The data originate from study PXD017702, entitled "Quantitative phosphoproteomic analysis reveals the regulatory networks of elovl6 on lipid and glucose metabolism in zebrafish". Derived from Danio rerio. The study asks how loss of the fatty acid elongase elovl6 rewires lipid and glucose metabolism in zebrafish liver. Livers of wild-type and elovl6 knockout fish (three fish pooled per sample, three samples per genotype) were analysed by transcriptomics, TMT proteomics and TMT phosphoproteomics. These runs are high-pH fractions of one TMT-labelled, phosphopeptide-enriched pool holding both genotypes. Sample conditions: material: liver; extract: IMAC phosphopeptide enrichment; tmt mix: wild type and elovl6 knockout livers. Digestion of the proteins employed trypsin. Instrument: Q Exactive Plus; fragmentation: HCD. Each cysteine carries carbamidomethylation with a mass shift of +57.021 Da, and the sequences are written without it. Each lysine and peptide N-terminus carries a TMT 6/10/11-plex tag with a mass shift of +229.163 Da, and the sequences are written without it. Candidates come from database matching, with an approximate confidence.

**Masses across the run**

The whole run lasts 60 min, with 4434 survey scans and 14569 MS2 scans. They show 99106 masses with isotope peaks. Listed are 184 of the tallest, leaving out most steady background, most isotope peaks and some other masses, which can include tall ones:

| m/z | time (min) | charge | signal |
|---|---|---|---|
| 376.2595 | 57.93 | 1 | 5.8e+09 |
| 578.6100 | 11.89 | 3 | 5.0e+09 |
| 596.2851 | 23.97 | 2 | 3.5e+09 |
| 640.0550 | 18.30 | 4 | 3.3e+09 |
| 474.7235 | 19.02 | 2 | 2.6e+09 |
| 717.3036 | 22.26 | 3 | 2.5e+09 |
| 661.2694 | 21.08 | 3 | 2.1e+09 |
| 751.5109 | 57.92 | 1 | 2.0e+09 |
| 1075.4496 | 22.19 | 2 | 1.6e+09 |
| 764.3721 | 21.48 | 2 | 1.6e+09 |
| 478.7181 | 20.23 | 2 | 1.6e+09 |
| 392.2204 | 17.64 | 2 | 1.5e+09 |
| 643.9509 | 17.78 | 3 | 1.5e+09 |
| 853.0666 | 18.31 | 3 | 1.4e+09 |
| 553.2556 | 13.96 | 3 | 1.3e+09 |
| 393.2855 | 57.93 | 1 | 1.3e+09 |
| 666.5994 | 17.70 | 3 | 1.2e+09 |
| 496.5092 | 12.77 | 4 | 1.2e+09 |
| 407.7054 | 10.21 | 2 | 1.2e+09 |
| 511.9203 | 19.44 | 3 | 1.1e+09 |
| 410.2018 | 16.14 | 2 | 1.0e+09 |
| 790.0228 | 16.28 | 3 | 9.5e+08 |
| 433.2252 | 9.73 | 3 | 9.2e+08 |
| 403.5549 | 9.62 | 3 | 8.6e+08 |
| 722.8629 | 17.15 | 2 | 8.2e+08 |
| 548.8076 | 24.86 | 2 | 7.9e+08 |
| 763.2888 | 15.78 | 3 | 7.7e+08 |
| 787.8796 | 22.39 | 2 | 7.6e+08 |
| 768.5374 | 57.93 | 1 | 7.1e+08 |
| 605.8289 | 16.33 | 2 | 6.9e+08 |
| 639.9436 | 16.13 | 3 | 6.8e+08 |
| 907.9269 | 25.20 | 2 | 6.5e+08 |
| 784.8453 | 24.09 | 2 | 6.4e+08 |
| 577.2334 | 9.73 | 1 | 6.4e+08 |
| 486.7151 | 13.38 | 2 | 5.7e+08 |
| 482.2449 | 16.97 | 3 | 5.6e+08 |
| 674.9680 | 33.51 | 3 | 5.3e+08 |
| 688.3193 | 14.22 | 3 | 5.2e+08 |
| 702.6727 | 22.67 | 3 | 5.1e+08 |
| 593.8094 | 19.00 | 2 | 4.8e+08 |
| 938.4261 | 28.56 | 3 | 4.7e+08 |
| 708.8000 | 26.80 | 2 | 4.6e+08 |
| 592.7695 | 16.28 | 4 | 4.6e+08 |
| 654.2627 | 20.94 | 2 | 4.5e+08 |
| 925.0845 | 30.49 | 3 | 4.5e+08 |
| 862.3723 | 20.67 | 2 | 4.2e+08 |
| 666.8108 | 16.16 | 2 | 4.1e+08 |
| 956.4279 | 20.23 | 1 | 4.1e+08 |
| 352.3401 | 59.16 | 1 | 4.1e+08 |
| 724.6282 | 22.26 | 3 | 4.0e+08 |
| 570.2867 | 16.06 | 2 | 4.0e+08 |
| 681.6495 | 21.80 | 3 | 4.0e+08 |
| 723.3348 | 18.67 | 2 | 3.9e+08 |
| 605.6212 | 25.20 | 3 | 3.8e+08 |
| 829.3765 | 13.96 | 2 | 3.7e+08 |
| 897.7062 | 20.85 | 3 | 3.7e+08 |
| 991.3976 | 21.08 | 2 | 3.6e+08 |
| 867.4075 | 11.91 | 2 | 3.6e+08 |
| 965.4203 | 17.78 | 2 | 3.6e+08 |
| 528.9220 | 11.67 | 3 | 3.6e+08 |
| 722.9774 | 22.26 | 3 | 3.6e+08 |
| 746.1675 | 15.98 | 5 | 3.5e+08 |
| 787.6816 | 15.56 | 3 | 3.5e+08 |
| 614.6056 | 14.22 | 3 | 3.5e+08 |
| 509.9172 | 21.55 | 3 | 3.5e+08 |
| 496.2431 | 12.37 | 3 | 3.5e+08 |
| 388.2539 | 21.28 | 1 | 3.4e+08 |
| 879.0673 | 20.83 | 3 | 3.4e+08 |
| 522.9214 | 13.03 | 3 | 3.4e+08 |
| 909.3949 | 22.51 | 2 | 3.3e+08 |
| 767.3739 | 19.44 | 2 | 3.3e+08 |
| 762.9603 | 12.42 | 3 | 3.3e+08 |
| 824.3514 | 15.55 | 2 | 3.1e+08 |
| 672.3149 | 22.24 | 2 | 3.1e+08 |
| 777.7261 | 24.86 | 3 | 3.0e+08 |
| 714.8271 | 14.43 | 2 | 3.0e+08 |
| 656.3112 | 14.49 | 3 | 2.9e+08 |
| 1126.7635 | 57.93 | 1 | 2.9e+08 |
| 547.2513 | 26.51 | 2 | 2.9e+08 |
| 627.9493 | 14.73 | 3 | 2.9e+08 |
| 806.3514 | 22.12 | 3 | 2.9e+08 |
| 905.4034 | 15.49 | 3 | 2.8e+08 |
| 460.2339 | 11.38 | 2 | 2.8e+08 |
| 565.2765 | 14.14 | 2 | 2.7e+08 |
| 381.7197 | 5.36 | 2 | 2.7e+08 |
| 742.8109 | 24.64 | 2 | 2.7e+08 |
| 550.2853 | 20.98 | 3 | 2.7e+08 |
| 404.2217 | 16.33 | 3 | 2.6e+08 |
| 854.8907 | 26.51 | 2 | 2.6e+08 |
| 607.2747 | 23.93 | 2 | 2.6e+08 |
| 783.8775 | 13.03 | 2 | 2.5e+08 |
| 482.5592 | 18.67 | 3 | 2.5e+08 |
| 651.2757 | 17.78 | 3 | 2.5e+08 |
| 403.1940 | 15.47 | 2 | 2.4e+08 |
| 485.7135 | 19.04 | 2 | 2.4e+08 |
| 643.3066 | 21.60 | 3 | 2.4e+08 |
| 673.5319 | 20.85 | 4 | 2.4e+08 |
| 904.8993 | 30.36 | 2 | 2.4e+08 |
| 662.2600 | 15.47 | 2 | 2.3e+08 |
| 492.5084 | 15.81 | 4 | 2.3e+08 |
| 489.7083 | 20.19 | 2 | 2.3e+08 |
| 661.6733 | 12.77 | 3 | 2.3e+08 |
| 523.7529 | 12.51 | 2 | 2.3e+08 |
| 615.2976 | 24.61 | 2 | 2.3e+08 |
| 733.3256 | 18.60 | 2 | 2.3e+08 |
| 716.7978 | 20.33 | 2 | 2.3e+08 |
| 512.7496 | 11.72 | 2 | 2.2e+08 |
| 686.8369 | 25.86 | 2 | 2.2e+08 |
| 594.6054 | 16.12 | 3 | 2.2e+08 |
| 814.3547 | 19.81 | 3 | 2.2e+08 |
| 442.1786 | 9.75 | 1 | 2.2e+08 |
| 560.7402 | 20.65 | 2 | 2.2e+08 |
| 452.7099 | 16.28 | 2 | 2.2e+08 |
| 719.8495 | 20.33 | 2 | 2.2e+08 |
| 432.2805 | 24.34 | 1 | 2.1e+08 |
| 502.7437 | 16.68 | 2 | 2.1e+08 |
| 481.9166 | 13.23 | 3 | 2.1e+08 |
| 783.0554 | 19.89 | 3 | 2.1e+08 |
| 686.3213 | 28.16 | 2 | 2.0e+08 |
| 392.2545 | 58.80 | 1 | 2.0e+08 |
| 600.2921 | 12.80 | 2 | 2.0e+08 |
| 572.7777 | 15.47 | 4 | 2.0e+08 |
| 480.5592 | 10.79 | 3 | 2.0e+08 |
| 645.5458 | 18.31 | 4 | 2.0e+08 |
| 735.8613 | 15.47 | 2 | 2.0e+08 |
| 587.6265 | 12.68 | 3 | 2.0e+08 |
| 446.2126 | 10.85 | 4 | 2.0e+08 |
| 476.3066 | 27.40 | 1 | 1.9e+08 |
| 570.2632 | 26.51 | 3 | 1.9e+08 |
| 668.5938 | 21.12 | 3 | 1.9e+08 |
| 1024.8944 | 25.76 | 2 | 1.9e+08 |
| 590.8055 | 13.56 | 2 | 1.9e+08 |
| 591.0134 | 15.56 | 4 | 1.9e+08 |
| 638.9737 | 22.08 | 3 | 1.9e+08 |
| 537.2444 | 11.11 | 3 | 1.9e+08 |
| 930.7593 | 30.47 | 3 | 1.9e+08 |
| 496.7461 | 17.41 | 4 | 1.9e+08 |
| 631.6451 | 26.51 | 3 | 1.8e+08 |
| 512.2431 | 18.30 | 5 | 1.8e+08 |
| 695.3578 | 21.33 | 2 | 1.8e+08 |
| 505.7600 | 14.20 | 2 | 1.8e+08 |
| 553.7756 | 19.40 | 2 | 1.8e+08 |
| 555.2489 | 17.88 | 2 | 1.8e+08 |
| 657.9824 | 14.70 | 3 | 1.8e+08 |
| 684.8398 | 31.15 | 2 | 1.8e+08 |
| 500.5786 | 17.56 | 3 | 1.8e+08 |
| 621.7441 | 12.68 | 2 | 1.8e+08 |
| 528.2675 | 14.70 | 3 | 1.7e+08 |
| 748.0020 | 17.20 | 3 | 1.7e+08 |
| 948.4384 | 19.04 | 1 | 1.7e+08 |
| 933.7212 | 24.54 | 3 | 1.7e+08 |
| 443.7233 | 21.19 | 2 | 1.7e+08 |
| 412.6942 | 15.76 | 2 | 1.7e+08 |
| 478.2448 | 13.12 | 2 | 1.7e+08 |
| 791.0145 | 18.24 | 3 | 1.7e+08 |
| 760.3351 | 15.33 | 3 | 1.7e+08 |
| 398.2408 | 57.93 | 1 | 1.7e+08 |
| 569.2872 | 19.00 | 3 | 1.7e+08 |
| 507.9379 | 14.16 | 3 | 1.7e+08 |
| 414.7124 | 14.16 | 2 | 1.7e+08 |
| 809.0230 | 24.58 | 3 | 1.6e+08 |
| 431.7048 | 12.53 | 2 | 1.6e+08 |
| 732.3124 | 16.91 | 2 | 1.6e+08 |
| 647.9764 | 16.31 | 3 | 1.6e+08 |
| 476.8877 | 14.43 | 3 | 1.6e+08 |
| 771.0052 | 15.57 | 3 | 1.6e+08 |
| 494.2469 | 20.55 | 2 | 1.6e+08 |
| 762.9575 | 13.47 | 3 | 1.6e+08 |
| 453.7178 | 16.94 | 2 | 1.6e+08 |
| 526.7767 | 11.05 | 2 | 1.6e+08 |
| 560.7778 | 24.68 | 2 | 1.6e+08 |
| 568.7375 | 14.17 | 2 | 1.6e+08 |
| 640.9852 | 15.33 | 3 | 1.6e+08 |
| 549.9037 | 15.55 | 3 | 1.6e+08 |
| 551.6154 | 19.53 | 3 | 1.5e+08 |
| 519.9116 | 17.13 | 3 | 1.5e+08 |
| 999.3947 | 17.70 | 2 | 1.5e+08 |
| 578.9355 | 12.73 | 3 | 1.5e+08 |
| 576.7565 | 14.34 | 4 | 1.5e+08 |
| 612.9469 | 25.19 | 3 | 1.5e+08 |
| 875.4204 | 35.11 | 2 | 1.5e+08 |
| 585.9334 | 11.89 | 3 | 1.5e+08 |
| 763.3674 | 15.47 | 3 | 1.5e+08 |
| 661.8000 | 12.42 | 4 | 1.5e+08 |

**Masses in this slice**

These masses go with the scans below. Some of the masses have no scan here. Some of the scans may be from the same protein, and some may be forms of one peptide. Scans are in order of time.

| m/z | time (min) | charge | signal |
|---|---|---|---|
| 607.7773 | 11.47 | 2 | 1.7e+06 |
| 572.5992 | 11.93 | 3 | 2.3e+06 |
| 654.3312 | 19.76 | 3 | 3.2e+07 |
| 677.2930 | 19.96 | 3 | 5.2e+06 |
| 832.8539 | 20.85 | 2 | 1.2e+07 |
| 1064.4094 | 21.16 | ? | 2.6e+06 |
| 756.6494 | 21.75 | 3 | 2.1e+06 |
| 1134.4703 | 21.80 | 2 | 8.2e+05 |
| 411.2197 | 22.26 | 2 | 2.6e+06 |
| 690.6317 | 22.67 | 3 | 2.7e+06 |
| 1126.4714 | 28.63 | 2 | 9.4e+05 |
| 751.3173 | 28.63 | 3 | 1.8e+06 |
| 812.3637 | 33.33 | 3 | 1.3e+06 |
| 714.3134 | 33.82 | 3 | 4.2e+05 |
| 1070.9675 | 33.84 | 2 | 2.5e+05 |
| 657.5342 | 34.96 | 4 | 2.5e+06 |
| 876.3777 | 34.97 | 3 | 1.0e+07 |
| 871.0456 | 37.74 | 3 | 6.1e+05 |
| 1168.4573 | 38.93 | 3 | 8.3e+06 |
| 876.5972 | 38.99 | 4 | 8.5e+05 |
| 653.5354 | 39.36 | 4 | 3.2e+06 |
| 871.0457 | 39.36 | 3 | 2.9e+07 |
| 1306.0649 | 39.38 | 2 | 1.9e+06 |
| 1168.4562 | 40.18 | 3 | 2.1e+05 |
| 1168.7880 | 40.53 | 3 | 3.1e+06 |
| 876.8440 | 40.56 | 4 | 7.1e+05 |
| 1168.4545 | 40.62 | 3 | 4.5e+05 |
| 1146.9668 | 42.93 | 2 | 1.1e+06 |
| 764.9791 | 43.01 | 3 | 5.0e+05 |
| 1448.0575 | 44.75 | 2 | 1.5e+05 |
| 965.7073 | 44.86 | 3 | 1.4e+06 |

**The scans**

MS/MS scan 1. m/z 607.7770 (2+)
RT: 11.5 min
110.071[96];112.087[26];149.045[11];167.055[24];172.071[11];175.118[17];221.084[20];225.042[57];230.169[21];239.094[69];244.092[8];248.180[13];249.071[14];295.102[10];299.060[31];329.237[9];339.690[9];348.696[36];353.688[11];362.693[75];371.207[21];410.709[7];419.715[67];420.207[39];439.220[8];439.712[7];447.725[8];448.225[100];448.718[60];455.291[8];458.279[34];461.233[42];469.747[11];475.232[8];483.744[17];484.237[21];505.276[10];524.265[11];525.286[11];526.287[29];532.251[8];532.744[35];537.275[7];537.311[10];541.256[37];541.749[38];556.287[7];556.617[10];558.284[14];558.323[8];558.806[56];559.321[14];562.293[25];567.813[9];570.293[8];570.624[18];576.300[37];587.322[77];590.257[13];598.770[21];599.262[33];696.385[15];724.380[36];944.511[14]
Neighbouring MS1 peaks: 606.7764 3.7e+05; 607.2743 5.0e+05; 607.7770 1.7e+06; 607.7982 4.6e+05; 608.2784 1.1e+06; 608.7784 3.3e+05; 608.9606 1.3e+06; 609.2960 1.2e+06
Fragment ions: 249.071 y2; 329.237 b1; 458.279 b2; 587.322 b3; 724.380 b4; 362.693 b4^2+; 419.715 b5^2+; 448.225 b6^2+; 483.744 b7^2+; 541.256 b8^2+; 353.688 b4-H2O^2+; 410.709 b5-H2O^2+; 439.220 b6-H2O^2+; 439.712 b6-NH3^2+; 475.232 b7-NH3^2+; 532.251 b8-H2O^2+; 532.744 b8-NH3^2+; 559.321 a3; 696.385 a4; 598.770 precursor-H2O^2+; 599.262 precursor-NH3^2+; 172.071 internal NG; 244.092 internal GAD; 110.071 Imm-H; 230.169 whole tag
Putative peptide: VEEHNGADD
Confidence: high

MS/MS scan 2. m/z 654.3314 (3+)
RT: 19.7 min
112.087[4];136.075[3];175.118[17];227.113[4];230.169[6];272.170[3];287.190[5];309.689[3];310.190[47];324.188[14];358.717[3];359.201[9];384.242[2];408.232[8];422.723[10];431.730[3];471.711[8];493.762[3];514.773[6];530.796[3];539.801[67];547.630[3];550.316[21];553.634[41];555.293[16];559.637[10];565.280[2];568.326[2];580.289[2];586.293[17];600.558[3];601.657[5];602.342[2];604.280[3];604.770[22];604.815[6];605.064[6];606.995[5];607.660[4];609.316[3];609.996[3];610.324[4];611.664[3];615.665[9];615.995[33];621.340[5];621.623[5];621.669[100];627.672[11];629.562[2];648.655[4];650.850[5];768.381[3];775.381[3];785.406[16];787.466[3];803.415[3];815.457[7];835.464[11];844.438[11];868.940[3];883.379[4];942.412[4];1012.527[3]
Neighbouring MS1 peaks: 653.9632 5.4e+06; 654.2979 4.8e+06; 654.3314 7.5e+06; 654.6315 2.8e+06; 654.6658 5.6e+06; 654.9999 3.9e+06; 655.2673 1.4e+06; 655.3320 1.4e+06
Fragment ions: 175.118 y1; 835.464 y7; 539.801 y9^2+; 883.379 b5; 530.796 y9-H2O^2+; 785.406 b5-H3PO4; 514.773 b7-H3PO4^2+; 803.415 b12-H2O^2+; 621.669 precursor-H3PO4^3+; 648.655 precursor-NH3^3+; 112.087 Imm-R-NH3; 136.075 Imm-Y; 230.169 whole tag
Putative peptide: RNS(ph)TDSRPLSVTYR
Confidence: low
Runners-up: RNST(ph)DSRPLSVTYR - very low; RNSTDS(ph)RPLSVTYR - very low
The fragments leave the site open.

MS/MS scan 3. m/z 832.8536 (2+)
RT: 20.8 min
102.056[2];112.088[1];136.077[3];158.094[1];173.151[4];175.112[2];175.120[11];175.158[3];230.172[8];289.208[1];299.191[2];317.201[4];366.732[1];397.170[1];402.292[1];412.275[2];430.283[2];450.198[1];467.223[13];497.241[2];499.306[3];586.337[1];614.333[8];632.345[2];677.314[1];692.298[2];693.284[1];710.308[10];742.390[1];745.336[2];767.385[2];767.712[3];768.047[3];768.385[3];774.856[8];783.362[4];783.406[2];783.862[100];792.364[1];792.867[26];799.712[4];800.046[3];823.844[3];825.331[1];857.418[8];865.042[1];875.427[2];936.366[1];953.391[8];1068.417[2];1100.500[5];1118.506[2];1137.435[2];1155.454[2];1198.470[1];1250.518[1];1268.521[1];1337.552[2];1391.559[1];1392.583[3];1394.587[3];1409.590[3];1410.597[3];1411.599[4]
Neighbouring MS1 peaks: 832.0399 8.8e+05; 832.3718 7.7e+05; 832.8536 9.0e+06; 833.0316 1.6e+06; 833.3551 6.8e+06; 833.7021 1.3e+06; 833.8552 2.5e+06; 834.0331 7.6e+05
Fragment ions: 175.120 y1; 467.223 y3; 710.308 y5; 825.331 y6; 953.391 y7; 1068.417 y8; 317.201 b1; 430.283 b2; 1198.470 b8; 158.094 y1-NH3; 450.198 y3-NH3; 692.298 y5-H2O; 693.284 y5-NH3; 936.366 y7-NH3; 1137.435 y9-H3PO4; 1250.518 y10-H3PO4; 412.275 b2-H2O; 499.306 b3-H3PO4; 614.333 b4-H3PO4; 742.390 b5-H3PO4; 857.418 b6-H3PO4; 1100.500 b8-H3PO4; 289.208 a1; 402.292 a2; 783.862 precursor-H3PO4^2+; 823.844 precursor-H2O^2+; 136.077 Imm-Y
Putative peptide: SIS(ph)DQDQDYER
Confidence: medium
Runners-up: S(ph)ISDQDQDYER - very low
The fragments leave the site open.

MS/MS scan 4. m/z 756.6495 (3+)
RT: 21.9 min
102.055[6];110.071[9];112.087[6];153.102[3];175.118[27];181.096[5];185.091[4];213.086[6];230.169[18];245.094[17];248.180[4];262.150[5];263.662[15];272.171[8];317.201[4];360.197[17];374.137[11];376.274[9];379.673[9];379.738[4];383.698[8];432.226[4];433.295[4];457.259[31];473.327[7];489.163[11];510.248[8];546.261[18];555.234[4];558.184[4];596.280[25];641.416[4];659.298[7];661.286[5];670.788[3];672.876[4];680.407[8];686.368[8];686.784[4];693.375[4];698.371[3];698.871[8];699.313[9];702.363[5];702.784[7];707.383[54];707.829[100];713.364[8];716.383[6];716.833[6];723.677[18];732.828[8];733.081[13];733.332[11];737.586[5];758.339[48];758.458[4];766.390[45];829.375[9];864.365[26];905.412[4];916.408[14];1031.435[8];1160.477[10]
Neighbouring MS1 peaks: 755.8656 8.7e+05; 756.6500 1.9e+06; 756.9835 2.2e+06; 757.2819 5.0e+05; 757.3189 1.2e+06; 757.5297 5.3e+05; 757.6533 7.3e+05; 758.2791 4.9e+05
Fragment ions: 175.118 y1; 360.197 y3; 546.261 y5; 661.286 y6; 758.339 y7; 379.673 y7^2+; 829.375 y8; 916.408 y9; 1031.435 y10; 1160.477 y11; 702.784 y13^2+; 317.201 b1; 555.234 b3; 864.365 b6; 670.788 y13-CH4SO^2+; 457.259 b3-H3PO4; 766.390 b6-H3PO4; 374.137 internal PM(ox)E; 489.163 internal DPM(ox)E; 102.055 Imm-E; 112.087 Imm-R-NH3; 230.169 whole tag
Putative peptide: SAS(ph)PPDPM(ox)EDSAPDADANR
Confidence: high

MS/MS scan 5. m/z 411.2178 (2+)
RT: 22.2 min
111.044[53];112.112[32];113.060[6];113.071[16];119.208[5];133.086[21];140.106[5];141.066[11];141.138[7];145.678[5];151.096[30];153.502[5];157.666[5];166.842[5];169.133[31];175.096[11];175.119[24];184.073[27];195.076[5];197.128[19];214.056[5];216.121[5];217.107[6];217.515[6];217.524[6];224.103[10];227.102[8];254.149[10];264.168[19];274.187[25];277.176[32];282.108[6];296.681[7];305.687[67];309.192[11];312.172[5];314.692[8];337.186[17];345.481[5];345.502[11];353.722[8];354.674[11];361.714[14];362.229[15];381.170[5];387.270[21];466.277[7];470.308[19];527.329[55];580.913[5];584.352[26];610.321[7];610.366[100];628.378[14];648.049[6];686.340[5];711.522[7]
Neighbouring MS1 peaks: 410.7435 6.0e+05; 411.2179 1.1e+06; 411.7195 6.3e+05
Fragment ions: nothing assigned
Putative peptide: unknown

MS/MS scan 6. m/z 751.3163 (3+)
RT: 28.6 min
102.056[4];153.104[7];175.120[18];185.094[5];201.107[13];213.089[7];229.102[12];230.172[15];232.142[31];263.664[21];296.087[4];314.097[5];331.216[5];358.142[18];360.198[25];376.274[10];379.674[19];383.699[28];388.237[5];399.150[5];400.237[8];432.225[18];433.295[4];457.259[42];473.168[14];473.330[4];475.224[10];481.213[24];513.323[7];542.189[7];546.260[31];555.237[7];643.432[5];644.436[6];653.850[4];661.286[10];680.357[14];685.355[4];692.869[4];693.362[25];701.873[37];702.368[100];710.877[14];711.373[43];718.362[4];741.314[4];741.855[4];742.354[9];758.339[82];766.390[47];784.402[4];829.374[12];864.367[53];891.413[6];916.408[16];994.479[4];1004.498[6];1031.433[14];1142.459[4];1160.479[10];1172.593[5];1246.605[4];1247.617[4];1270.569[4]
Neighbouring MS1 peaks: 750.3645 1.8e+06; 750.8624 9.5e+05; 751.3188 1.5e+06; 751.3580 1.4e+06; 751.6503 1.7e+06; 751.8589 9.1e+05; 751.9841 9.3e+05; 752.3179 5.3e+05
Against scan 4, the neutral mass is about 16.00 Da lighter. Recurring here: scan 4's y5, y6, y7, y7^2+, y8, y9, y10 and y11.
Fragment ions: 175.120 y1; 360.198 y3; 475.224 y4; 546.260 y5; 661.286 y6; 758.339 y7; 379.674 y7^2+; 829.374 y8; 916.408 y9; 1031.433 y10; 1160.479 y11; 388.237 b2; 555.237 b3; 864.367 b6; 741.314 y7-NH3; 1142.459 y11-H2O; 457.259 b3-H3PO4; 766.390 b6-H3PO4; 994.479 b8-H3PO4; 358.142 internal PME; 399.150 internal PDAD; 473.168 internal DPME
Putative peptide: SAS(ph)PPDPMEDSAPDADANR
Confidence: high

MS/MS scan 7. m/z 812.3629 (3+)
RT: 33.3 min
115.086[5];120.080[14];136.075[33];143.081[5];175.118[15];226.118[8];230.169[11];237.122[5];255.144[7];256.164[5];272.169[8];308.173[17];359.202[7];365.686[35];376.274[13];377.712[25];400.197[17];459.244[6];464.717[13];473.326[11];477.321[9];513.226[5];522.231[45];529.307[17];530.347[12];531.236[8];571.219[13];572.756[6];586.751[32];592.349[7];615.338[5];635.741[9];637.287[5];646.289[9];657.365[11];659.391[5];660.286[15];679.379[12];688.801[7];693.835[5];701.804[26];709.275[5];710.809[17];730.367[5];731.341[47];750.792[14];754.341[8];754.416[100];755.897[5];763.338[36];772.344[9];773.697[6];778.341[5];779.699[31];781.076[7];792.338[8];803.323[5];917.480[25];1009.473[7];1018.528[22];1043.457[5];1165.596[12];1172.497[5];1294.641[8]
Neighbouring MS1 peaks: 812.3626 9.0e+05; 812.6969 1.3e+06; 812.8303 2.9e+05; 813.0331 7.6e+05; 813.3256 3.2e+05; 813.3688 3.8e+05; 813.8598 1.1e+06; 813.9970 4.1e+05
Fragment ions: 175.118 y1; 272.169 y2; 359.202 y3; 529.307 y5; 657.365 y6; 754.416 y7; 377.712 y7^2+; 917.480 y8; 459.244 y8^2+; 1018.528 y9; 1165.596 y10; 1294.641 y11; 615.338 b4; 308.173 b4^2+; 730.367 b5; 365.686 b5^2+; 571.219 b8^2+; 635.741 b9^2+; 709.275 b10^2+; 255.144 y2-NH3; 400.197 b6-H3PO4^2+; 464.717 b7-H3PO4^2+; 1043.457 b8-H3PO4; 522.231 b8-H3PO4^2+; 1172.497 b9-H3PO4; 586.751 b9-H3PO4^2+; 660.286 b10-H3PO4^2+; 710.809 b11-H3PO4^2+; 750.792 b11-H2O^2+; 792.338 b12-H3PO4^2+; 779.699 precursor-H3PO4^3+; 226.118 internal PQ; 120.080 Imm-F; 136.075 Imm-Y; 230.169 whole tag
Putative peptide: RGGDDS(ph)EDEFTYPQGLSPR
Confidence: high

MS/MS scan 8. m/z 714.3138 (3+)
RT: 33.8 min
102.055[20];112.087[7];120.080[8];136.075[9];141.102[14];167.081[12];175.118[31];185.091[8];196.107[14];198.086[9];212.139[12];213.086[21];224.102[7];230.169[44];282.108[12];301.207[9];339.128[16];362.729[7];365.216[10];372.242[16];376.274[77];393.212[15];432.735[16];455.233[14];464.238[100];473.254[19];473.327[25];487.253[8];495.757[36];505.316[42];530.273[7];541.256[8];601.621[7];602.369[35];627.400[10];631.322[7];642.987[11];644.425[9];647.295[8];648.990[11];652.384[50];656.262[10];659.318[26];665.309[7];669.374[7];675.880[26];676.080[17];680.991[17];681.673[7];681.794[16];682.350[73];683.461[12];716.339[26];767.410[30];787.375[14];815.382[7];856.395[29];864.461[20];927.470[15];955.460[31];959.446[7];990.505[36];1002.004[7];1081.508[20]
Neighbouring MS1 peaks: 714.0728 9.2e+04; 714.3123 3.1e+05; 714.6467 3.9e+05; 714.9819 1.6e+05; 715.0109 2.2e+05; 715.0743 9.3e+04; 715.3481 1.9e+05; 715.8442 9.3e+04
Fragment ions: 376.274 y1; 505.316 y2; 652.384 y3; 767.410 y4; 864.461 y5; 432.735 y5^2+; 473.254 b3; 530.273 b4; 659.318 b5; 716.339 b6; 787.375 b7; 990.505 y7-H3PO4; 495.757 y7-H3PO4^2+; 856.395 b8-H3PO4; 955.460 b9-H3PO4; 631.322 a5; 102.055 Imm-E; 120.080 Imm-F; 230.169 whole tag
Putative peptide: GADGEGAS(ph)VGS(ph)PDFEK
Confidence: high

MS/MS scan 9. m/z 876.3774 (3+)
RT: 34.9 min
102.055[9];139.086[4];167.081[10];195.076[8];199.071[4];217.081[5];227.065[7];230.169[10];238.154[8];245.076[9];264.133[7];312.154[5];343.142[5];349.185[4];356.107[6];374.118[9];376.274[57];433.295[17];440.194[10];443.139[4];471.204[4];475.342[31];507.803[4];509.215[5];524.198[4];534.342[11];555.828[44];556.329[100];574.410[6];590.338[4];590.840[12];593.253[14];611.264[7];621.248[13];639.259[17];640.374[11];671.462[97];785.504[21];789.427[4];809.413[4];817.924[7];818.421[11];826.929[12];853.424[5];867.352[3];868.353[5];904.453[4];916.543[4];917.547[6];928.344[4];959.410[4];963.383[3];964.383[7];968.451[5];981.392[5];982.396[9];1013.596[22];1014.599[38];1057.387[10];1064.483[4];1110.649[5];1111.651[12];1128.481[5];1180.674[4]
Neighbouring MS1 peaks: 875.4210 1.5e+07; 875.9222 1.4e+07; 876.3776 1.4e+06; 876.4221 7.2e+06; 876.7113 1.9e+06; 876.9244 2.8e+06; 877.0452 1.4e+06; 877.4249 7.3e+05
Fragment ions: 376.274 y1; 433.295 y2; 534.342 y3; 853.424 y6; 968.451 y7; 1128.481 y8; 928.344 b6; 1057.387 b7; 789.427 y6-CH4SO; 904.453 y7-CH4SO; 1064.483 y8-CH4SO; 959.410 b7-H3PO4; 102.055 Imm-E; 230.169 whole tag
Putative peptide: EGSS(ph)EEELDTLCDGDM(ox)TGK
Confidence: low
Runners-up: EGS(ph)SEEELDTLCDGDM(ox)TGK - very low
The fragments leave the site open.

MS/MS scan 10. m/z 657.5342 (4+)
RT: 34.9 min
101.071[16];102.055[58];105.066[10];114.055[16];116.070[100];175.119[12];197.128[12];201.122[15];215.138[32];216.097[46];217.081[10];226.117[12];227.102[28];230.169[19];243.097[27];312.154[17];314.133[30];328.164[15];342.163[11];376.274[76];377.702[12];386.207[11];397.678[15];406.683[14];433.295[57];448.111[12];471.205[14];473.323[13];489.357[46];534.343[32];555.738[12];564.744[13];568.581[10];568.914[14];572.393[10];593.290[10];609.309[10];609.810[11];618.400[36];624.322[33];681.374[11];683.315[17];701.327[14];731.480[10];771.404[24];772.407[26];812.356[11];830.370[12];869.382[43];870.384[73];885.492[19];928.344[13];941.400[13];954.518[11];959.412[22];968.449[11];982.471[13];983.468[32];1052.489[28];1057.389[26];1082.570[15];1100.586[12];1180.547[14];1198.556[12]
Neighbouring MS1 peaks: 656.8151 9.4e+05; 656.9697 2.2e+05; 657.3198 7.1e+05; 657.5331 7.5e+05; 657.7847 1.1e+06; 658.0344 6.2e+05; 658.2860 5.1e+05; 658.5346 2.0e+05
Fragment ions: 376.274 y1; 433.295 y2; 534.343 y3; 681.374 y4; 968.449 y7; 564.744 y8^2+; 928.344 b6; 1057.389 b7; 555.738 y8-H2O^2+; 701.327 b5-H3PO4; 830.370 b6-H3PO4; 959.412 b7-H3PO4; 448.111 internal CDGD; 102.055 Imm-E; 230.169 whole tag
Putative peptide: EGS(ph)SEEELDTLCDGDM(ox)TGK
Confidence: low
Runners-up: EGSS(ph)EEELDTLCDGDM(ox)TGK - low
The fragments leave the site open.

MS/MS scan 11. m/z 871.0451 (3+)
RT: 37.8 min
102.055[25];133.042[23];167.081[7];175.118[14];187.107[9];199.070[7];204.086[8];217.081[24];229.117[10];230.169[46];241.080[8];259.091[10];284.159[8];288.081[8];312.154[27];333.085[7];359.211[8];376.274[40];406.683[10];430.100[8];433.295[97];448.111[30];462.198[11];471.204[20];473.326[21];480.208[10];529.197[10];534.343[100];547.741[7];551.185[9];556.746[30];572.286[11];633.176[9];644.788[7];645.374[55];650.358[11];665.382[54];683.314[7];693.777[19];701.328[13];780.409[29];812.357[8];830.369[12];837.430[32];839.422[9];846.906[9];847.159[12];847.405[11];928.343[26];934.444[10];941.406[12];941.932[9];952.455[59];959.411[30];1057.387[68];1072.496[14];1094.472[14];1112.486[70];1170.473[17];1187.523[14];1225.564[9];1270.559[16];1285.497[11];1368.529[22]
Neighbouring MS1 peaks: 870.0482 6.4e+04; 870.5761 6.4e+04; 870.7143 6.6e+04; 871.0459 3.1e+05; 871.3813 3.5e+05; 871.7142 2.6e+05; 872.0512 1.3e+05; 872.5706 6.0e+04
Fragment ions: 376.274 y1; 433.295 y2; 534.343 y3; 665.382 y4; 780.409 y5; 837.430 y6; 952.455 y7; 1112.486 y8; 556.746 y8^2+; 1225.564 y9; 359.211 b1; 928.343 b6; 1057.387 b7; 1170.473 b8; 1285.497 b9; 934.444 y7-H2O; 1094.472 y8-H2O; 547.741 y8-H2O^2+; 572.286 b4-H3PO4; 701.328 b5-H3PO4; 830.369 b6-H3PO4; 959.411 b7-H3PO4; 1072.496 b8-H3PO4; 1187.523 b9-H3PO4; 1368.529 b10-H2O; 199.070 internal SE-H2O; 217.081 internal SE; 229.117 internal LD; 241.080 internal EE-H2O; 259.091 internal EE; 288.081 internal DGD; 333.085 internal CDG; 448.111 internal CDGD; 102.055 Imm-E; 133.042 Imm-C(cam); 230.169 whole tag
Putative peptide: EGS(ph)SEEELDTLCDGDMTGK
Confidence: low
Runners-up: EGSS(ph)EEELDTLCDGDMTGK - low
The fragments leave the site open.

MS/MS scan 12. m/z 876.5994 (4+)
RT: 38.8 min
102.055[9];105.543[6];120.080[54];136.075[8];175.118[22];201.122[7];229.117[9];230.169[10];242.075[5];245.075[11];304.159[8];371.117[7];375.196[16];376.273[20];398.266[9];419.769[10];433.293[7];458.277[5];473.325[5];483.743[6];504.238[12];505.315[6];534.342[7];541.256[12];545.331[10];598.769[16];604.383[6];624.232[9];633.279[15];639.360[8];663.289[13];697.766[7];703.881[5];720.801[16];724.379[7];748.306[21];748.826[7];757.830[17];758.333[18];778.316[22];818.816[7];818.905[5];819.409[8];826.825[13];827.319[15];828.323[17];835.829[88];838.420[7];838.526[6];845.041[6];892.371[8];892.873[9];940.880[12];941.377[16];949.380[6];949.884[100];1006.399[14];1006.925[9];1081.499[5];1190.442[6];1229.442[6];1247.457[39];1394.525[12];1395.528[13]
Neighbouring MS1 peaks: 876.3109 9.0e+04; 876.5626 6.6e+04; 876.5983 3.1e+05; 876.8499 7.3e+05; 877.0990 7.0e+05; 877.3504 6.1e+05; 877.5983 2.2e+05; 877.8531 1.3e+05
Compared with scan 1, this peptide measures about 2288.83 Da heavier. The peaks in common include that scan's b2, b4, b7^2+ and b8^2+.
Fragment ions: 175.118 y1; 304.159 y2; 375.196 y3; 504.238 y4; 633.279 y5; 748.306 y6; 1006.399 y8; 458.277 b2; 724.379 b4; 838.420 b5; 483.743 b7^2+; 1081.499 b8; 541.256 b8^2+; 598.769 b9^2+; 663.289 b10^2+; 720.801 b11^2+; 778.316 b12^2+; 835.829 b13^2+; 892.371 b14^2+; 949.884 b15^2+; 1190.442 y10-H3PO4; 1247.457 y11-H3PO4; 624.232 y11-H3PO4^2+; 1394.525 y12-H3PO4; 697.766 y12-H3PO4^2+; 826.825 b13-H2O^2+; 827.319 b13-NH3^2+; 940.880 b15-H2O^2+; 941.377 b15-NH3^2+; 201.122 internal DI-CO; 229.117 internal DI; 245.075 internal DE; 102.055 Imm-E; 120.080 Imm-F; 230.169 whole tag; 892.873 b14^2+ isotope; 1395.528 y12-H3PO4 isotope
Putative peptide: VEEHNGADDEDDDIDLFGS(ph)DEEDEEAER
Confidence: high

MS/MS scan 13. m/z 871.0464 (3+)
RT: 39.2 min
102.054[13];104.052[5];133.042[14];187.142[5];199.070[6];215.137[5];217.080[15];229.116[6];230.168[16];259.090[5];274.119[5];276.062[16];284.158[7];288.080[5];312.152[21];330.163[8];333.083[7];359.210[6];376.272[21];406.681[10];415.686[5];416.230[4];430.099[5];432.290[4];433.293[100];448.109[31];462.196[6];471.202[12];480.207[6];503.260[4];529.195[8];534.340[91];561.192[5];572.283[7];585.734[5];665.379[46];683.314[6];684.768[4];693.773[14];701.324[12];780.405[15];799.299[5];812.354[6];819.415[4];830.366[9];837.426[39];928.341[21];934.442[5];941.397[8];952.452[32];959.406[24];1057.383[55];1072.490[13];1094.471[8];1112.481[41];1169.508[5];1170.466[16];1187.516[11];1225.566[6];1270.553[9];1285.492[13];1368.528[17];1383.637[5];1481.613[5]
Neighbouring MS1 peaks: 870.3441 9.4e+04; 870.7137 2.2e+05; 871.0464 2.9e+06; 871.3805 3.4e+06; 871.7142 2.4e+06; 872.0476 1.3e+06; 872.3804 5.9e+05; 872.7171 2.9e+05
Fragment ions: 376.272 y1; 433.293 y2; 534.340 y3; 665.379 y4; 780.405 y5; 837.426 y6; 952.452 y7; 1112.481 y8; 1225.566 y9; 359.210 b1; 416.230 b2; 503.260 b3; 799.299 b5; 928.341 b6; 1057.383 b7; 1170.466 b8; 1285.492 b9; 819.415 y6-H2O; 934.442 y7-H2O; 1094.471 y8-H2O; 572.283 b4-H3PO4; 701.324 b5-H3PO4; 830.366 b6-H3PO4; 959.406 b7-H3PO4; 1072.490 b8-H3PO4; 1187.516 b9-H3PO4; 1368.528 b10-H2O; 1481.613 b11-H2O; 187.142 internal TL-CO; 199.070 internal DT-H2O; 215.137 internal TL; 217.080 internal DT; 229.116 internal LD; 259.090 internal EE; 274.119 internal LC; 276.062 internal CD; 288.080 internal DGD; 312.152 internal LDT-H2O; 330.163 internal LDT; 333.083 internal CDG; 448.109 internal CDGD; 102.054 Imm-E; 104.052 Imm-M; 133.042 Imm-C(cam); 230.168 whole tag
Putative peptide: EGSS(ph)EEELDTLCDGDMTGK
Confidence: fairly high
Runners-up: EGS(ph)SEEELDTLCDGDMTGK - very low
The fragments leave the site open.

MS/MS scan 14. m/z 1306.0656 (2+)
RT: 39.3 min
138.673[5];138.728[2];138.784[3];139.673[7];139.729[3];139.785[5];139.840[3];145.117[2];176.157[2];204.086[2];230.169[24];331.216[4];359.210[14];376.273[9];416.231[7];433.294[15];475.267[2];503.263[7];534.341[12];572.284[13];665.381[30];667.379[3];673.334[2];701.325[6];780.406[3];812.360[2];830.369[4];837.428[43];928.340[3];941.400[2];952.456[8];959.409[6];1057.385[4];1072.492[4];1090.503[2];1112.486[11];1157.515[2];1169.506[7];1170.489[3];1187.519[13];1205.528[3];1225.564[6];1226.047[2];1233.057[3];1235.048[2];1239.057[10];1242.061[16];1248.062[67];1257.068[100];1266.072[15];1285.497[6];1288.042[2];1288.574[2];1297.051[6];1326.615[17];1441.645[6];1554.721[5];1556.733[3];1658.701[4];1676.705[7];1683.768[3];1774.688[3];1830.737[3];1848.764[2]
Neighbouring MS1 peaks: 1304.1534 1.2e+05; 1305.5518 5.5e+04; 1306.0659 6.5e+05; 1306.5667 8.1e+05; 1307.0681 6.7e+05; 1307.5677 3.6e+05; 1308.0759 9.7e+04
Same neutral mass as scan 13, in a different charge state and at about the same time. Recurring here: scan 13's y2, y3, y4, y5, y6, y7, y8 and y9.
Fragment ions: 376.273 y1; 433.294 y2; 534.341 y3; 665.381 y4; 780.406 y5; 837.428 y6; 952.456 y7; 1112.486 y8; 1225.564 y9; 1326.615 y10; 1441.645 y11; 1554.721 y12; 1683.768 y13; 359.210 b1; 416.231 b2; 503.263 b3; 928.340 b6; 1057.385 b7; 1285.497 b9; 1774.688 b13; 572.284 b4-H3PO4; 701.325 b5-H3PO4; 830.369 b6-H3PO4; 959.409 b7-H3PO4; 1072.492 b8-H3PO4; 1187.519 b9-H3PO4; 1288.574 b10-H3PO4; 1676.705 b13-H3PO4; 1848.764 b15-H3PO4; 331.216 a1; 475.267 a3; 1257.068 precursor-H3PO4^2+; 1297.051 precursor-H2O^2+; 230.169 whole tag
Putative peptide: EGSS(ph)EEELDTLCDGDMTGK
Confidence: high

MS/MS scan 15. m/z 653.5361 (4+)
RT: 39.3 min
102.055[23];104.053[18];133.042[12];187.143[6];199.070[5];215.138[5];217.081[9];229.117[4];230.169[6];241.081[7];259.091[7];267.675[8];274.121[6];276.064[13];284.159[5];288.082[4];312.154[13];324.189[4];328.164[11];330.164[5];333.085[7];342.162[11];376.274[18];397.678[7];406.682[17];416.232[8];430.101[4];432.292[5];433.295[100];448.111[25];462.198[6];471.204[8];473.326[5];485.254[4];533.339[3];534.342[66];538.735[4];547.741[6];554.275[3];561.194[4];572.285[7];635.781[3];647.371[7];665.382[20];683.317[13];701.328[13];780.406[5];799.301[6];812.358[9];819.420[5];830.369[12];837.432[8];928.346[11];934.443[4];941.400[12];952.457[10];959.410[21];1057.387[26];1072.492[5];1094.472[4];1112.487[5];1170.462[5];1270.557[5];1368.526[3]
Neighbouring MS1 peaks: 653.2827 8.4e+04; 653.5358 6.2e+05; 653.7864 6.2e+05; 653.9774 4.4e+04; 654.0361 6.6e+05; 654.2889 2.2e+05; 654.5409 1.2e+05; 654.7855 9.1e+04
Same neutral mass as scan 14, in a different charge state and at about the same time. A modification may sit on another residue here, which would move the fragments between the two sites. The peaks in common include scan 14's y1, y2, y3, y4, y5, y6, y7 and y8.
Fragment ions: 376.274 y1; 433.295 y2; 534.342 y3; 267.675 y3^2+; 665.382 y4; 780.406 y5; 837.432 y6; 952.457 y7; 1112.487 y8; 416.232 b2; 799.301 b5; 928.346 b6; 1057.387 b7; 1170.462 b8; 647.371 y4-H2O; 324.189 y4-H2O^2+; 819.420 y6-H2O; 934.443 y7-H2O; 1094.472 y8-H2O; 547.741 y8-H2O^2+; 485.254 b3-H3PO4; 572.285 b4-H3PO4; 701.328 b5-H3PO4; 830.369 b6-H3PO4; 959.410 b7-H3PO4; 1072.492 b8-H3PO4; 1368.526 b10-H2O; 187.143 internal TL-CO; 199.070 internal SE-H2O; 215.138 internal TL; 217.081 internal SE; 229.117 internal LD; 241.081 internal EE-H2O; 259.091 internal EE; 274.121 internal LC; 276.064 internal CD; 288.082 internal DGD; 312.154 internal LDT-H2O; 330.164 internal LDT; 333.085 internal CDG; 448.111 internal CDGD; 102.055 Imm-E; 104.053 Imm-M; 133.042 Imm-C(cam); 230.169 whole tag
Putative peptide: EGS(ph)SEEELDTLCDGDMTGK
Confidence: medium
Runners-up: EGSS(ph)EEELDTLCDGDMTGK - very low
The fragments leave the site open.

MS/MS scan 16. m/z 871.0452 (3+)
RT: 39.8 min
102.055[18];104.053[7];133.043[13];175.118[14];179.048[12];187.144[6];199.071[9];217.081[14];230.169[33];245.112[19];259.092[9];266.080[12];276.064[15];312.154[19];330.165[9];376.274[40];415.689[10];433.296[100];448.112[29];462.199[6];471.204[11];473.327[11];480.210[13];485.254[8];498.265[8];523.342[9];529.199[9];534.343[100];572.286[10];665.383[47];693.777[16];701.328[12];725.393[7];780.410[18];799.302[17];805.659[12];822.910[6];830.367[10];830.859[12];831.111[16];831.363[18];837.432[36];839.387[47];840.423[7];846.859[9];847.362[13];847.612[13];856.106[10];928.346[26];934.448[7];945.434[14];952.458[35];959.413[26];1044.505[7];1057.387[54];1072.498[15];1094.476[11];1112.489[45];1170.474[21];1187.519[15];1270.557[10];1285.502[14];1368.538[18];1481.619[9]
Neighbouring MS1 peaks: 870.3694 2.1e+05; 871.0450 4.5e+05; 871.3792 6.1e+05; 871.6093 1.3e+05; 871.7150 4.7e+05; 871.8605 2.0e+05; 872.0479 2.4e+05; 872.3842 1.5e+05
Same neutral mass as scan 14, in a different charge state. A modification may sit on another residue here, which would move the fragments between the two sites. The peaks in common include scan 14's y1, y2, y3, y4, y5, y6, y7 and y8.
Fragment ions: 376.274 y1; 433.296 y2; 534.343 y3; 665.383 y4; 780.410 y5; 837.432 y6; 952.458 y7; 1112.489 y8; 799.302 b5; 928.346 b6; 1057.387 b7; 1170.474 b8; 1285.502 b9; 934.448 y7-H2O; 1094.476 y8-H2O; 485.254 b3-H3PO4; 572.286 b4-H3PO4; 701.328 b5-H3PO4; 830.367 b6-H3PO4; 959.413 b7-H3PO4; 1072.498 b8-H3PO4; 1187.519 b9-H3PO4; 1368.538 b10-H2O; 1481.619 b11-H2O; 199.071 internal SE-H2O; 217.081 internal SE; 259.092 internal EE; 276.064 internal CD; 312.154 internal LDT-H2O; 330.165 internal LDT; 448.112 internal CDGD; 102.055 Imm-E; 104.053 Imm-M; 133.043 Imm-C(cam); 230.169 whole tag
Putative peptide: EGS(ph)SEEELDTLCDGDMTGK
Confidence: medium
Runners-up: EGSS(ph)EEELDTLCDGDMTGK - very low
The fragments leave the site open.

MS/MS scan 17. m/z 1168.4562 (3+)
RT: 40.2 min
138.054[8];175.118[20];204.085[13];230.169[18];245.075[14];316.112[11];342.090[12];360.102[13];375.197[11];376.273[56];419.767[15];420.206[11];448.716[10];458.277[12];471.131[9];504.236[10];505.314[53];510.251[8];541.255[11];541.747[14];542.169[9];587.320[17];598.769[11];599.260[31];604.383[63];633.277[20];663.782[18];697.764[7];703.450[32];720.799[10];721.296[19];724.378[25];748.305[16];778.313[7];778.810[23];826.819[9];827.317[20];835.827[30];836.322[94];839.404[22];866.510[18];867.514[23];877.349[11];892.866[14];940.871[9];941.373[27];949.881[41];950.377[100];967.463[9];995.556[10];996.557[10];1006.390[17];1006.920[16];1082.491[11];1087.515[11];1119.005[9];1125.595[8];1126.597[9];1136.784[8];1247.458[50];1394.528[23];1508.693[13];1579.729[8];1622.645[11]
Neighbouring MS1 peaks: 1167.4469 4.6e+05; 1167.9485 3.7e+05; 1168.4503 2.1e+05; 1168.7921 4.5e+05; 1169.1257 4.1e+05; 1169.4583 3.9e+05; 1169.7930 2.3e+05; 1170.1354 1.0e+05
The same neutral mass as scan 12, at another charge. Shared peaks include that scan's b13^2+, b15^2+, y1, y3, y4, y5, y6 and y8.
Fragment ions: 175.118 y1; 375.197 y3; 504.236 y4; 633.277 y5; 748.305 y6; 877.349 y7; 1006.390 y8; 458.277 b2; 587.320 b3; 724.378 b4; 541.255 b8^2+; 598.769 b9^2+; 720.799 b11^2+; 778.313 b12^2+; 835.827 b13^2+; 949.881 b15^2+; 1247.458 y11-H3PO4; 1394.528 y12-H3PO4; 697.764 y12-H3PO4^2+; 1622.645 y14-H3PO4; 826.819 b13-H2O^2+; 827.317 b13-NH3^2+; 940.871 b15-H2O^2+; 941.373 b15-NH3^2+; 342.090 internal DDE-H2O; 360.102 internal DDE; 230.169 whole tag
Putative peptide: VEEHNGADDEDDDIDLFGS(ph)DEEDEEAER
Confidence: high

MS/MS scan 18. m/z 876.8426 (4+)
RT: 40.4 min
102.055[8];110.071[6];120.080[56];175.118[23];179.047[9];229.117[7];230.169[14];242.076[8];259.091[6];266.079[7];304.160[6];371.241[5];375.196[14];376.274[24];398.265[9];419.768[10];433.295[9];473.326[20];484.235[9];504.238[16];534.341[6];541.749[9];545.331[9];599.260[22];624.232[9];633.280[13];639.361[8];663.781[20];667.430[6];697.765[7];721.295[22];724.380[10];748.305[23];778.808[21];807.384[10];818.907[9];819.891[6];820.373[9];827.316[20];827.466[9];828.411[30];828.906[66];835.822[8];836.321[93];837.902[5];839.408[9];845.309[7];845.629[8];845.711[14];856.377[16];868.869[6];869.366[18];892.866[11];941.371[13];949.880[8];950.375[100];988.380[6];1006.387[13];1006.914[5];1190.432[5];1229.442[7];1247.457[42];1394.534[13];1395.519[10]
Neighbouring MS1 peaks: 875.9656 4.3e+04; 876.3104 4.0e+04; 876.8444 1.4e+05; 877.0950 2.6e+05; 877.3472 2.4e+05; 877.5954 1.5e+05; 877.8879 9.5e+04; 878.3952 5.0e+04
Relative to scan 12, this peptide measures about 0.97 Da heavier. Shared peaks include that scan's b4, y1, y2, y3, y4, y5, y6 and y8. Shifted by that mass, divided by the ion's charge: scan 12's b5 to 839.408, b7^2+ to 484.235, b8^2+ to 541.749, b9^2+ to 599.260, b10^2+ to 663.781.
Fragment ions: 175.118 y1; 304.160 y2; 375.196 y3; 504.238 y4; 633.280 y5; 748.305 y6; 1006.387 y8; 724.380 b4; 839.408 b5; 484.235 b7^2+; 541.749 b8^2+; 599.260 b9^2+; 663.781 b10^2+; 721.295 b11^2+; 778.808 b12^2+; 836.321 b13^2+; 892.866 b14^2+; 950.375 b15^2+; 1006.914 b16^2+; 988.380 y8-H2O; 1190.432 y10-H3PO4; 1247.457 y11-H3PO4; 624.232 y11-H3PO4^2+; 1394.534 y12-H3PO4; 697.765 y12-H3PO4^2+; 827.316 b13-H2O^2+; 941.371 b15-H2O^2+; 229.117 internal DI; 259.091 internal EE; 102.055 Imm-E; 110.071 Imm-H; 120.080 Imm-F; 230.169 whole tag
Putative peptide: VEEHN(deam)GADDEDDDIDLFGS(ph)DEEDEEAER
Confidence: fairly high

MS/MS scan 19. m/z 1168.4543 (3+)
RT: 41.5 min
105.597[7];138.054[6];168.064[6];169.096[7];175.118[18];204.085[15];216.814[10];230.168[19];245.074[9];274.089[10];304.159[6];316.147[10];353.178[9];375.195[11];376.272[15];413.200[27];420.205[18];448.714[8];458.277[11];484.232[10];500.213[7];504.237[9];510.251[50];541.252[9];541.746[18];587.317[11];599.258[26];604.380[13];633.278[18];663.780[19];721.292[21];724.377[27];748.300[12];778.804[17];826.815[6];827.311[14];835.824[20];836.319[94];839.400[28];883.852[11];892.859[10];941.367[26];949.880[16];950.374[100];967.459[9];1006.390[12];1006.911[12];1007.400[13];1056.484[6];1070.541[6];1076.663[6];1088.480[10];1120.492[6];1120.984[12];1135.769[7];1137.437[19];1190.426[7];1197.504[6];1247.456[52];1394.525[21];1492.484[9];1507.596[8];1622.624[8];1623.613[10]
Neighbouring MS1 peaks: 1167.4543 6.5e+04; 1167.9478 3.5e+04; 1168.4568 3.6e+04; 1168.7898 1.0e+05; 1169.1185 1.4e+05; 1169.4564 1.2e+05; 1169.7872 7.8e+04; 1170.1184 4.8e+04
Same precursor as scan 17. The peaks in common include that scan's b13^2+, b15^2+, y1, y3, y4, y5, y6 and y8.
Fragment ions: 175.118 y1; 304.159 y2; 375.195 y3; 504.237 y4; 633.278 y5; 748.300 y6; 1006.390 y8; 1492.484 y12; 458.277 b2; 587.317 b3; 724.377 b4; 541.252 b8^2+; 835.824 b13^2+; 949.880 b15^2+; 1190.426 y10-H3PO4; 1247.456 y11-H3PO4; 1394.525 y12-H3PO4; 1507.596 y13-H3PO4; 1622.624 y14-H3PO4; 826.815 b13-H2O^2+; 827.311 b13-NH3^2+; 883.852 b14-NH3^2+; 941.367 b15-NH3^2+; 230.168 whole tag; 1007.400 y8 isotope
Putative peptide: VEEHNGADDEDDDIDLFGS(ph)DEEDEEAER
Confidence: high

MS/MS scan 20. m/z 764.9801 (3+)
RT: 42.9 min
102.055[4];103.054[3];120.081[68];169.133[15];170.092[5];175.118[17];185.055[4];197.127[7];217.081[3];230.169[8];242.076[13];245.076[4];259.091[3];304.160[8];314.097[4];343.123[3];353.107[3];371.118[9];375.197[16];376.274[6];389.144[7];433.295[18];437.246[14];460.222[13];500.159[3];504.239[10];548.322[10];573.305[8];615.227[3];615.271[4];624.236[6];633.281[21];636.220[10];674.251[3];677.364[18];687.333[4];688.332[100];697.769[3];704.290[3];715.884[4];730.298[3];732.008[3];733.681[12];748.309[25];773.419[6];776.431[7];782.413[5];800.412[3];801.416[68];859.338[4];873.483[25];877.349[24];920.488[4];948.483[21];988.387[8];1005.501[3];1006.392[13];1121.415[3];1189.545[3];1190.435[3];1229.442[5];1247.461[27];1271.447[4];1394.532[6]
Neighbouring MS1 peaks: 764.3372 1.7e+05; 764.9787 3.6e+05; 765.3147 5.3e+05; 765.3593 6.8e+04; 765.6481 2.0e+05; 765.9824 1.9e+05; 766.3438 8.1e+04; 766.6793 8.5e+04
Relative to scan 19, the neutral mass is about 1210.42 Da lighter. Shared peaks include that scan's y1, y2, y3, y4, y5, y6 and y8.
Fragment ions: 175.118 y1; 304.160 y2; 375.197 y3; 504.239 y4; 633.281 y5; 748.309 y6; 877.349 y7; 1006.392 y8; 1121.415 y9; 460.222 b2; 573.305 b3; 688.332 b4; 801.416 b5; 948.483 b6; 1005.501 b7; 615.271 y5-H2O; 730.298 y6-H2O; 859.338 y7-H2O; 988.387 y8-H2O; 1190.435 y10-H3PO4; 1247.461 y11-H3PO4; 624.236 y11-H3PO4^2+; 1394.532 y12-H3PO4; 697.769 y12-H3PO4^2+; 1189.545 b9-H3PO4; 773.419 a5; 920.488 a6; 217.081 internal DE-CO; 245.076 internal DE; 259.091 internal EE; 102.055 Imm-E; 120.081 Imm-F; 230.169 whole tag
Putative peptide: DDIDLFGS(ph)DEEDEEAER
Confidence: high

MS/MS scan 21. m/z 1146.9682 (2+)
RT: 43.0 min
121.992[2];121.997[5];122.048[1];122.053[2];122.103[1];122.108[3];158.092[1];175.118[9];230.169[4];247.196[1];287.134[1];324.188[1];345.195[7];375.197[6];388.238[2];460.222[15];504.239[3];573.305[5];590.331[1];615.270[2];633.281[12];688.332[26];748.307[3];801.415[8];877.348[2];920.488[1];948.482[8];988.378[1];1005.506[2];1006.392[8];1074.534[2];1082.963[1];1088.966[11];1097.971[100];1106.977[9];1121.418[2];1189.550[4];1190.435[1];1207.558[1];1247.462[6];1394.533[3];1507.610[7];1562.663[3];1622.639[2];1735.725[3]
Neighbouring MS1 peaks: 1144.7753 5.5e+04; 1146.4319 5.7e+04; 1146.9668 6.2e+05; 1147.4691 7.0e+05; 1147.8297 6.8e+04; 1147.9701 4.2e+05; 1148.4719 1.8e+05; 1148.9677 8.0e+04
The same neutral mass as scan 20, at another charge and at about the same time. The peaks in common include that scan's y1, y3, y4, y5, y6, y7, y8 and y9.
Fragment ions: 175.118 y1; 375.197 y3; 504.239 y4; 633.281 y5; 748.307 y6; 877.348 y7; 1006.392 y8; 1121.418 y9; 345.195 b1; 460.222 b2; 573.305 b3; 688.332 b4; 801.415 b5; 948.482 b6; 1005.506 b7; 158.092 y1-NH3; 287.134 y2-NH3; 615.270 y5-H2O; 988.378 y8-H2O; 1190.435 y10-H3PO4; 1247.462 y11-H3PO4; 1394.533 y12-H3PO4; 1507.610 y13-H3PO4; 1622.639 y14-H3PO4; 1735.725 y15-H3PO4; 1074.534 b8-H3PO4; 1189.550 b9-H3PO4; 1562.663 b12-H3PO4; 920.488 a6; 1097.971 precursor-H3PO4^2+; 230.169 whole tag
Putative peptide: DDIDLFGS(ph)DEEDEEAER
Confidence: high

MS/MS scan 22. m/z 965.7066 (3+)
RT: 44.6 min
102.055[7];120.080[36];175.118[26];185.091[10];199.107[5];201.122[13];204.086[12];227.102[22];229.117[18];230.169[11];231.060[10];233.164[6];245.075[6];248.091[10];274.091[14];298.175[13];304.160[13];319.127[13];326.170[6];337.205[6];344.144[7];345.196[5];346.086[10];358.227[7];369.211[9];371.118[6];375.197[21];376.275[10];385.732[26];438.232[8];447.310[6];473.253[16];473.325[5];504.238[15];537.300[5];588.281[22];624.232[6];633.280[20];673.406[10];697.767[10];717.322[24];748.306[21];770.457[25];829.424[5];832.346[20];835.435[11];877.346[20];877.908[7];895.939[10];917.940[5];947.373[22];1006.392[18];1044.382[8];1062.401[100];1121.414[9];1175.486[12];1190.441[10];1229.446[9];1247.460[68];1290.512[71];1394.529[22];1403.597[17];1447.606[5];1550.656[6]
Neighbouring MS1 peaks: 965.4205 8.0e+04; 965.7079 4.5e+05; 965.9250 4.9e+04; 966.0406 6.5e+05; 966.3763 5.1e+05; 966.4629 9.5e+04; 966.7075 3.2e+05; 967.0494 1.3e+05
Relative to scan 21, this peptide measures about 602.18 Da heavier. The peaks in common include scan 21's y1, y3, y4, y5, y6, y7, y8 and y9. Moved by the same mass: that scan's b1 to 947.373 (b7 here), b2 to 1062.401 (b8 here), b3 to 1175.486 (b9 here), b4 to 1290.512 (b10 here), b5 to 1403.597 (b11 here).
Fragment ions: 175.118 y1; 304.160 y2; 375.197 y3; 504.238 y4; 633.280 y5; 748.306 y6; 877.346 y7; 1006.392 y8; 1121.414 y9; 358.227 b2; 473.253 b3; 588.281 b4; 717.322 b5; 832.346 b6; 947.373 b7; 1062.401 b8; 1175.486 b9; 1290.512 b10; 1403.597 b11; 1550.656 b12; 1190.441 y10-H3PO4; 1247.460 y11-H3PO4; 624.232 y11-H3PO4^2+; 1394.529 y12-H3PO4; 697.767 y12-H3PO4^2+; 1044.382 b8-H2O; 201.122 internal DI-CO; 229.117 internal DI; 231.060 internal DD; 245.075 internal DE; 344.144 internal DDI; 346.086 internal DDD; 102.055 Imm-E; 120.080 Imm-F; 230.169 whole tag
Putative peptide: GADDEDDDIDLFGS(ph)DEEDEEAER
Confidence: high

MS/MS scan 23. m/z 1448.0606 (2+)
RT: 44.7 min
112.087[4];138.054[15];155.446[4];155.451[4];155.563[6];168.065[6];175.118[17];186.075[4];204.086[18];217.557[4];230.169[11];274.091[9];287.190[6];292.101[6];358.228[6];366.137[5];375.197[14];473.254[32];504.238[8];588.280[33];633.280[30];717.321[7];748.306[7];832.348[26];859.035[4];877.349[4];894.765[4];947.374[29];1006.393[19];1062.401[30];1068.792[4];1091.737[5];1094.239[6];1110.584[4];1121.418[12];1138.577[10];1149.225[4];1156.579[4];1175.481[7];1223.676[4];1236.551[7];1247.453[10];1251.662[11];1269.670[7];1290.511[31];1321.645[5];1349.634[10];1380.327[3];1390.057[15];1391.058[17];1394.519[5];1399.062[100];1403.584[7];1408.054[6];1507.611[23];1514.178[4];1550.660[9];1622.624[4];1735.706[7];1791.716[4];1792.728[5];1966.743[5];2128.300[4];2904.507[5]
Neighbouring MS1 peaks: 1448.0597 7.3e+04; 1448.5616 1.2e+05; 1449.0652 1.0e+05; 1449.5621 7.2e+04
Same neutral mass as scan 22, in a different charge state and at about the same time. Shared peaks include that scan's y1, y3, y4, y5, y6, y7, y8 and y9.
Fragment ions: 175.118 y1; 375.197 y3; 504.238 y4; 633.280 y5; 748.306 y6; 877.349 y7; 1006.393 y8; 1121.418 y9; 287.190 b1; 358.228 b2; 473.254 b3; 588.280 b4; 717.321 b5; 832.348 b6; 947.374 b7; 1062.401 b8; 1175.481 b9; 1290.511 b10; 1403.584 b11; 1550.660 b12; 1247.453 y11-H3PO4; 1394.519 y12-H3PO4; 1507.611 y13-H3PO4; 1622.624 y14-H3PO4; 1735.706 y15-H3PO4; 1791.716 b15-H3PO4; 1399.062 precursor-H3PO4^2+; 112.087 Imm-R-NH3; 230.169 whole tag; 1792.728 b15-H3PO4 isotope
Putative peptide: GADDEDDDIDLFGS(ph)DEEDEEAER
Confidence: high

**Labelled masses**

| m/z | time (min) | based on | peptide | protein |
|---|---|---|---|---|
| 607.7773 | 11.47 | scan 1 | VEEHNGADD | eef1da |
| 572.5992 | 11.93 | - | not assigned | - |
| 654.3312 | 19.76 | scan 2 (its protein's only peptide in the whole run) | RNS(ph)TDSRPLSVTYR (only a guess) | wdr20a, if the peptide is right (rests on one peptide) |
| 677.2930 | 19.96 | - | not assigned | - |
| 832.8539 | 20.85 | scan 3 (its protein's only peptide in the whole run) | SIS(ph)DQDQDYER (site uncertain) | cdc42bpb (rests on one peptide) |
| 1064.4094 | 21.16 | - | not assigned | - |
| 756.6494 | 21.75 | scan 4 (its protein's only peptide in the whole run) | SAS(ph)PPDPM(ox)EDSAPDADANR | fam193b (rests on one peptide) |
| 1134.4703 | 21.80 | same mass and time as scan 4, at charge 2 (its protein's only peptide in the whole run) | SAS(ph)PPDPM(ox)EDSAPDADANR | fam193b (rests on one peptide) |
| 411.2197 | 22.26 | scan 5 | not assigned | - |
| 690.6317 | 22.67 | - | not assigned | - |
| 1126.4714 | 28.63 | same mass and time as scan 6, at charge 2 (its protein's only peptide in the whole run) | SAS(ph)PPDPMEDSAPDADANR | fam193b (rests on one peptide) |
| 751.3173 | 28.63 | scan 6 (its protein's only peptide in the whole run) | SAS(ph)PPDPMEDSAPDADANR | fam193b (rests on one peptide) |
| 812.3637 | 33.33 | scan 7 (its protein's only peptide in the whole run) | RGGDDS(ph)EDEFTYPQGLSPR | cracdlb (rests on one peptide) |
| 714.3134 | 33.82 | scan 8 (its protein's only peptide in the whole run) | GADGEGAS(ph)VGS(ph)PDFEK | prr36a (rests on one peptide) |
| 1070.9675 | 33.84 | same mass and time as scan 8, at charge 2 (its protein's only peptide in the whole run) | GADGEGAS(ph)VGS(ph)PDFEK | prr36a (rests on one peptide) |
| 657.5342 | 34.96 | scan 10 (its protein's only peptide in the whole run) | EGS(ph)SEEELDTLCDGDM(ox)TGK (site uncertain) | serpinf2b (rests on one peptide) |
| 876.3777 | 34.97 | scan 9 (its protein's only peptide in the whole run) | EGSS(ph)EEELDTLCDGDM(ox)TGK (site uncertain) | serpinf2b (rests on one peptide) |
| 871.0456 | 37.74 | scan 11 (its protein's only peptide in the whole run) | EGS(ph)SEEELDTLCDGDMTGK (site uncertain) | serpinf2b (rests on one peptide) |
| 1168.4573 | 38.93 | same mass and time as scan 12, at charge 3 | VEEHNGADDEDDDIDLFGS(ph)DEEDEEAER | eef1da |
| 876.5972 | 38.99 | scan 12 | VEEHNGADDEDDDIDLFGS(ph)DEEDEEAER | eef1da |
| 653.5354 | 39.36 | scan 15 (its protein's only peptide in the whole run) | EGS(ph)SEEELDTLCDGDMTGK (site uncertain) | serpinf2b (rests on one peptide) |
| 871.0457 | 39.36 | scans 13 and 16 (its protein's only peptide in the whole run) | EGSS(ph)EEELDTLCDGDMTGK (site uncertain) | serpinf2b (rests on one peptide) |
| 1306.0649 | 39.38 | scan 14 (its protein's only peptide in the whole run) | EGSS(ph)EEELDTLCDGDMTGK | serpinf2b (rests on one peptide) |
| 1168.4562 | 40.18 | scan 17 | VEEHNGADDEDDDIDLFGS(ph)DEEDEEAER | eef1da |
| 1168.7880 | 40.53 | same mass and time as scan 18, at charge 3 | VEEHN(deam)GADDEDDDIDLFGS(ph)DEEDEEAER | eef1da |
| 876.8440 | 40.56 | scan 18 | VEEHN(deam)GADDEDDDIDLFGS(ph)DEEDEEAER | eef1da |
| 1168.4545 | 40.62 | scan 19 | VEEHNGADDEDDDIDLFGS(ph)DEEDEEAER | eef1da |
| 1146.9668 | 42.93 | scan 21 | DDIDLFGS(ph)DEEDEEAER | eef1da |
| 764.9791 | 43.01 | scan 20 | DDIDLFGS(ph)DEEDEEAER | eef1da |
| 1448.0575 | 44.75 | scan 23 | GADDEDDDIDLFGS(ph)DEEDEEAER | eef1da |
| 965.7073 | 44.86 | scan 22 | GADDEDDDIDLFGS(ph)DEEDEEAER | eef1da |

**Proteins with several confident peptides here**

- Scans 1, 12, 17, 18, 19, 20, 21, 22 and 23: 4 peptides of Eukaryotic translation elongation factor 1 delta a (Guanine nucleotide exchange protein) isoform X1 (eef1da, A0A8M6Z1P2). These scans cover residues 328-355 of its 463 residues.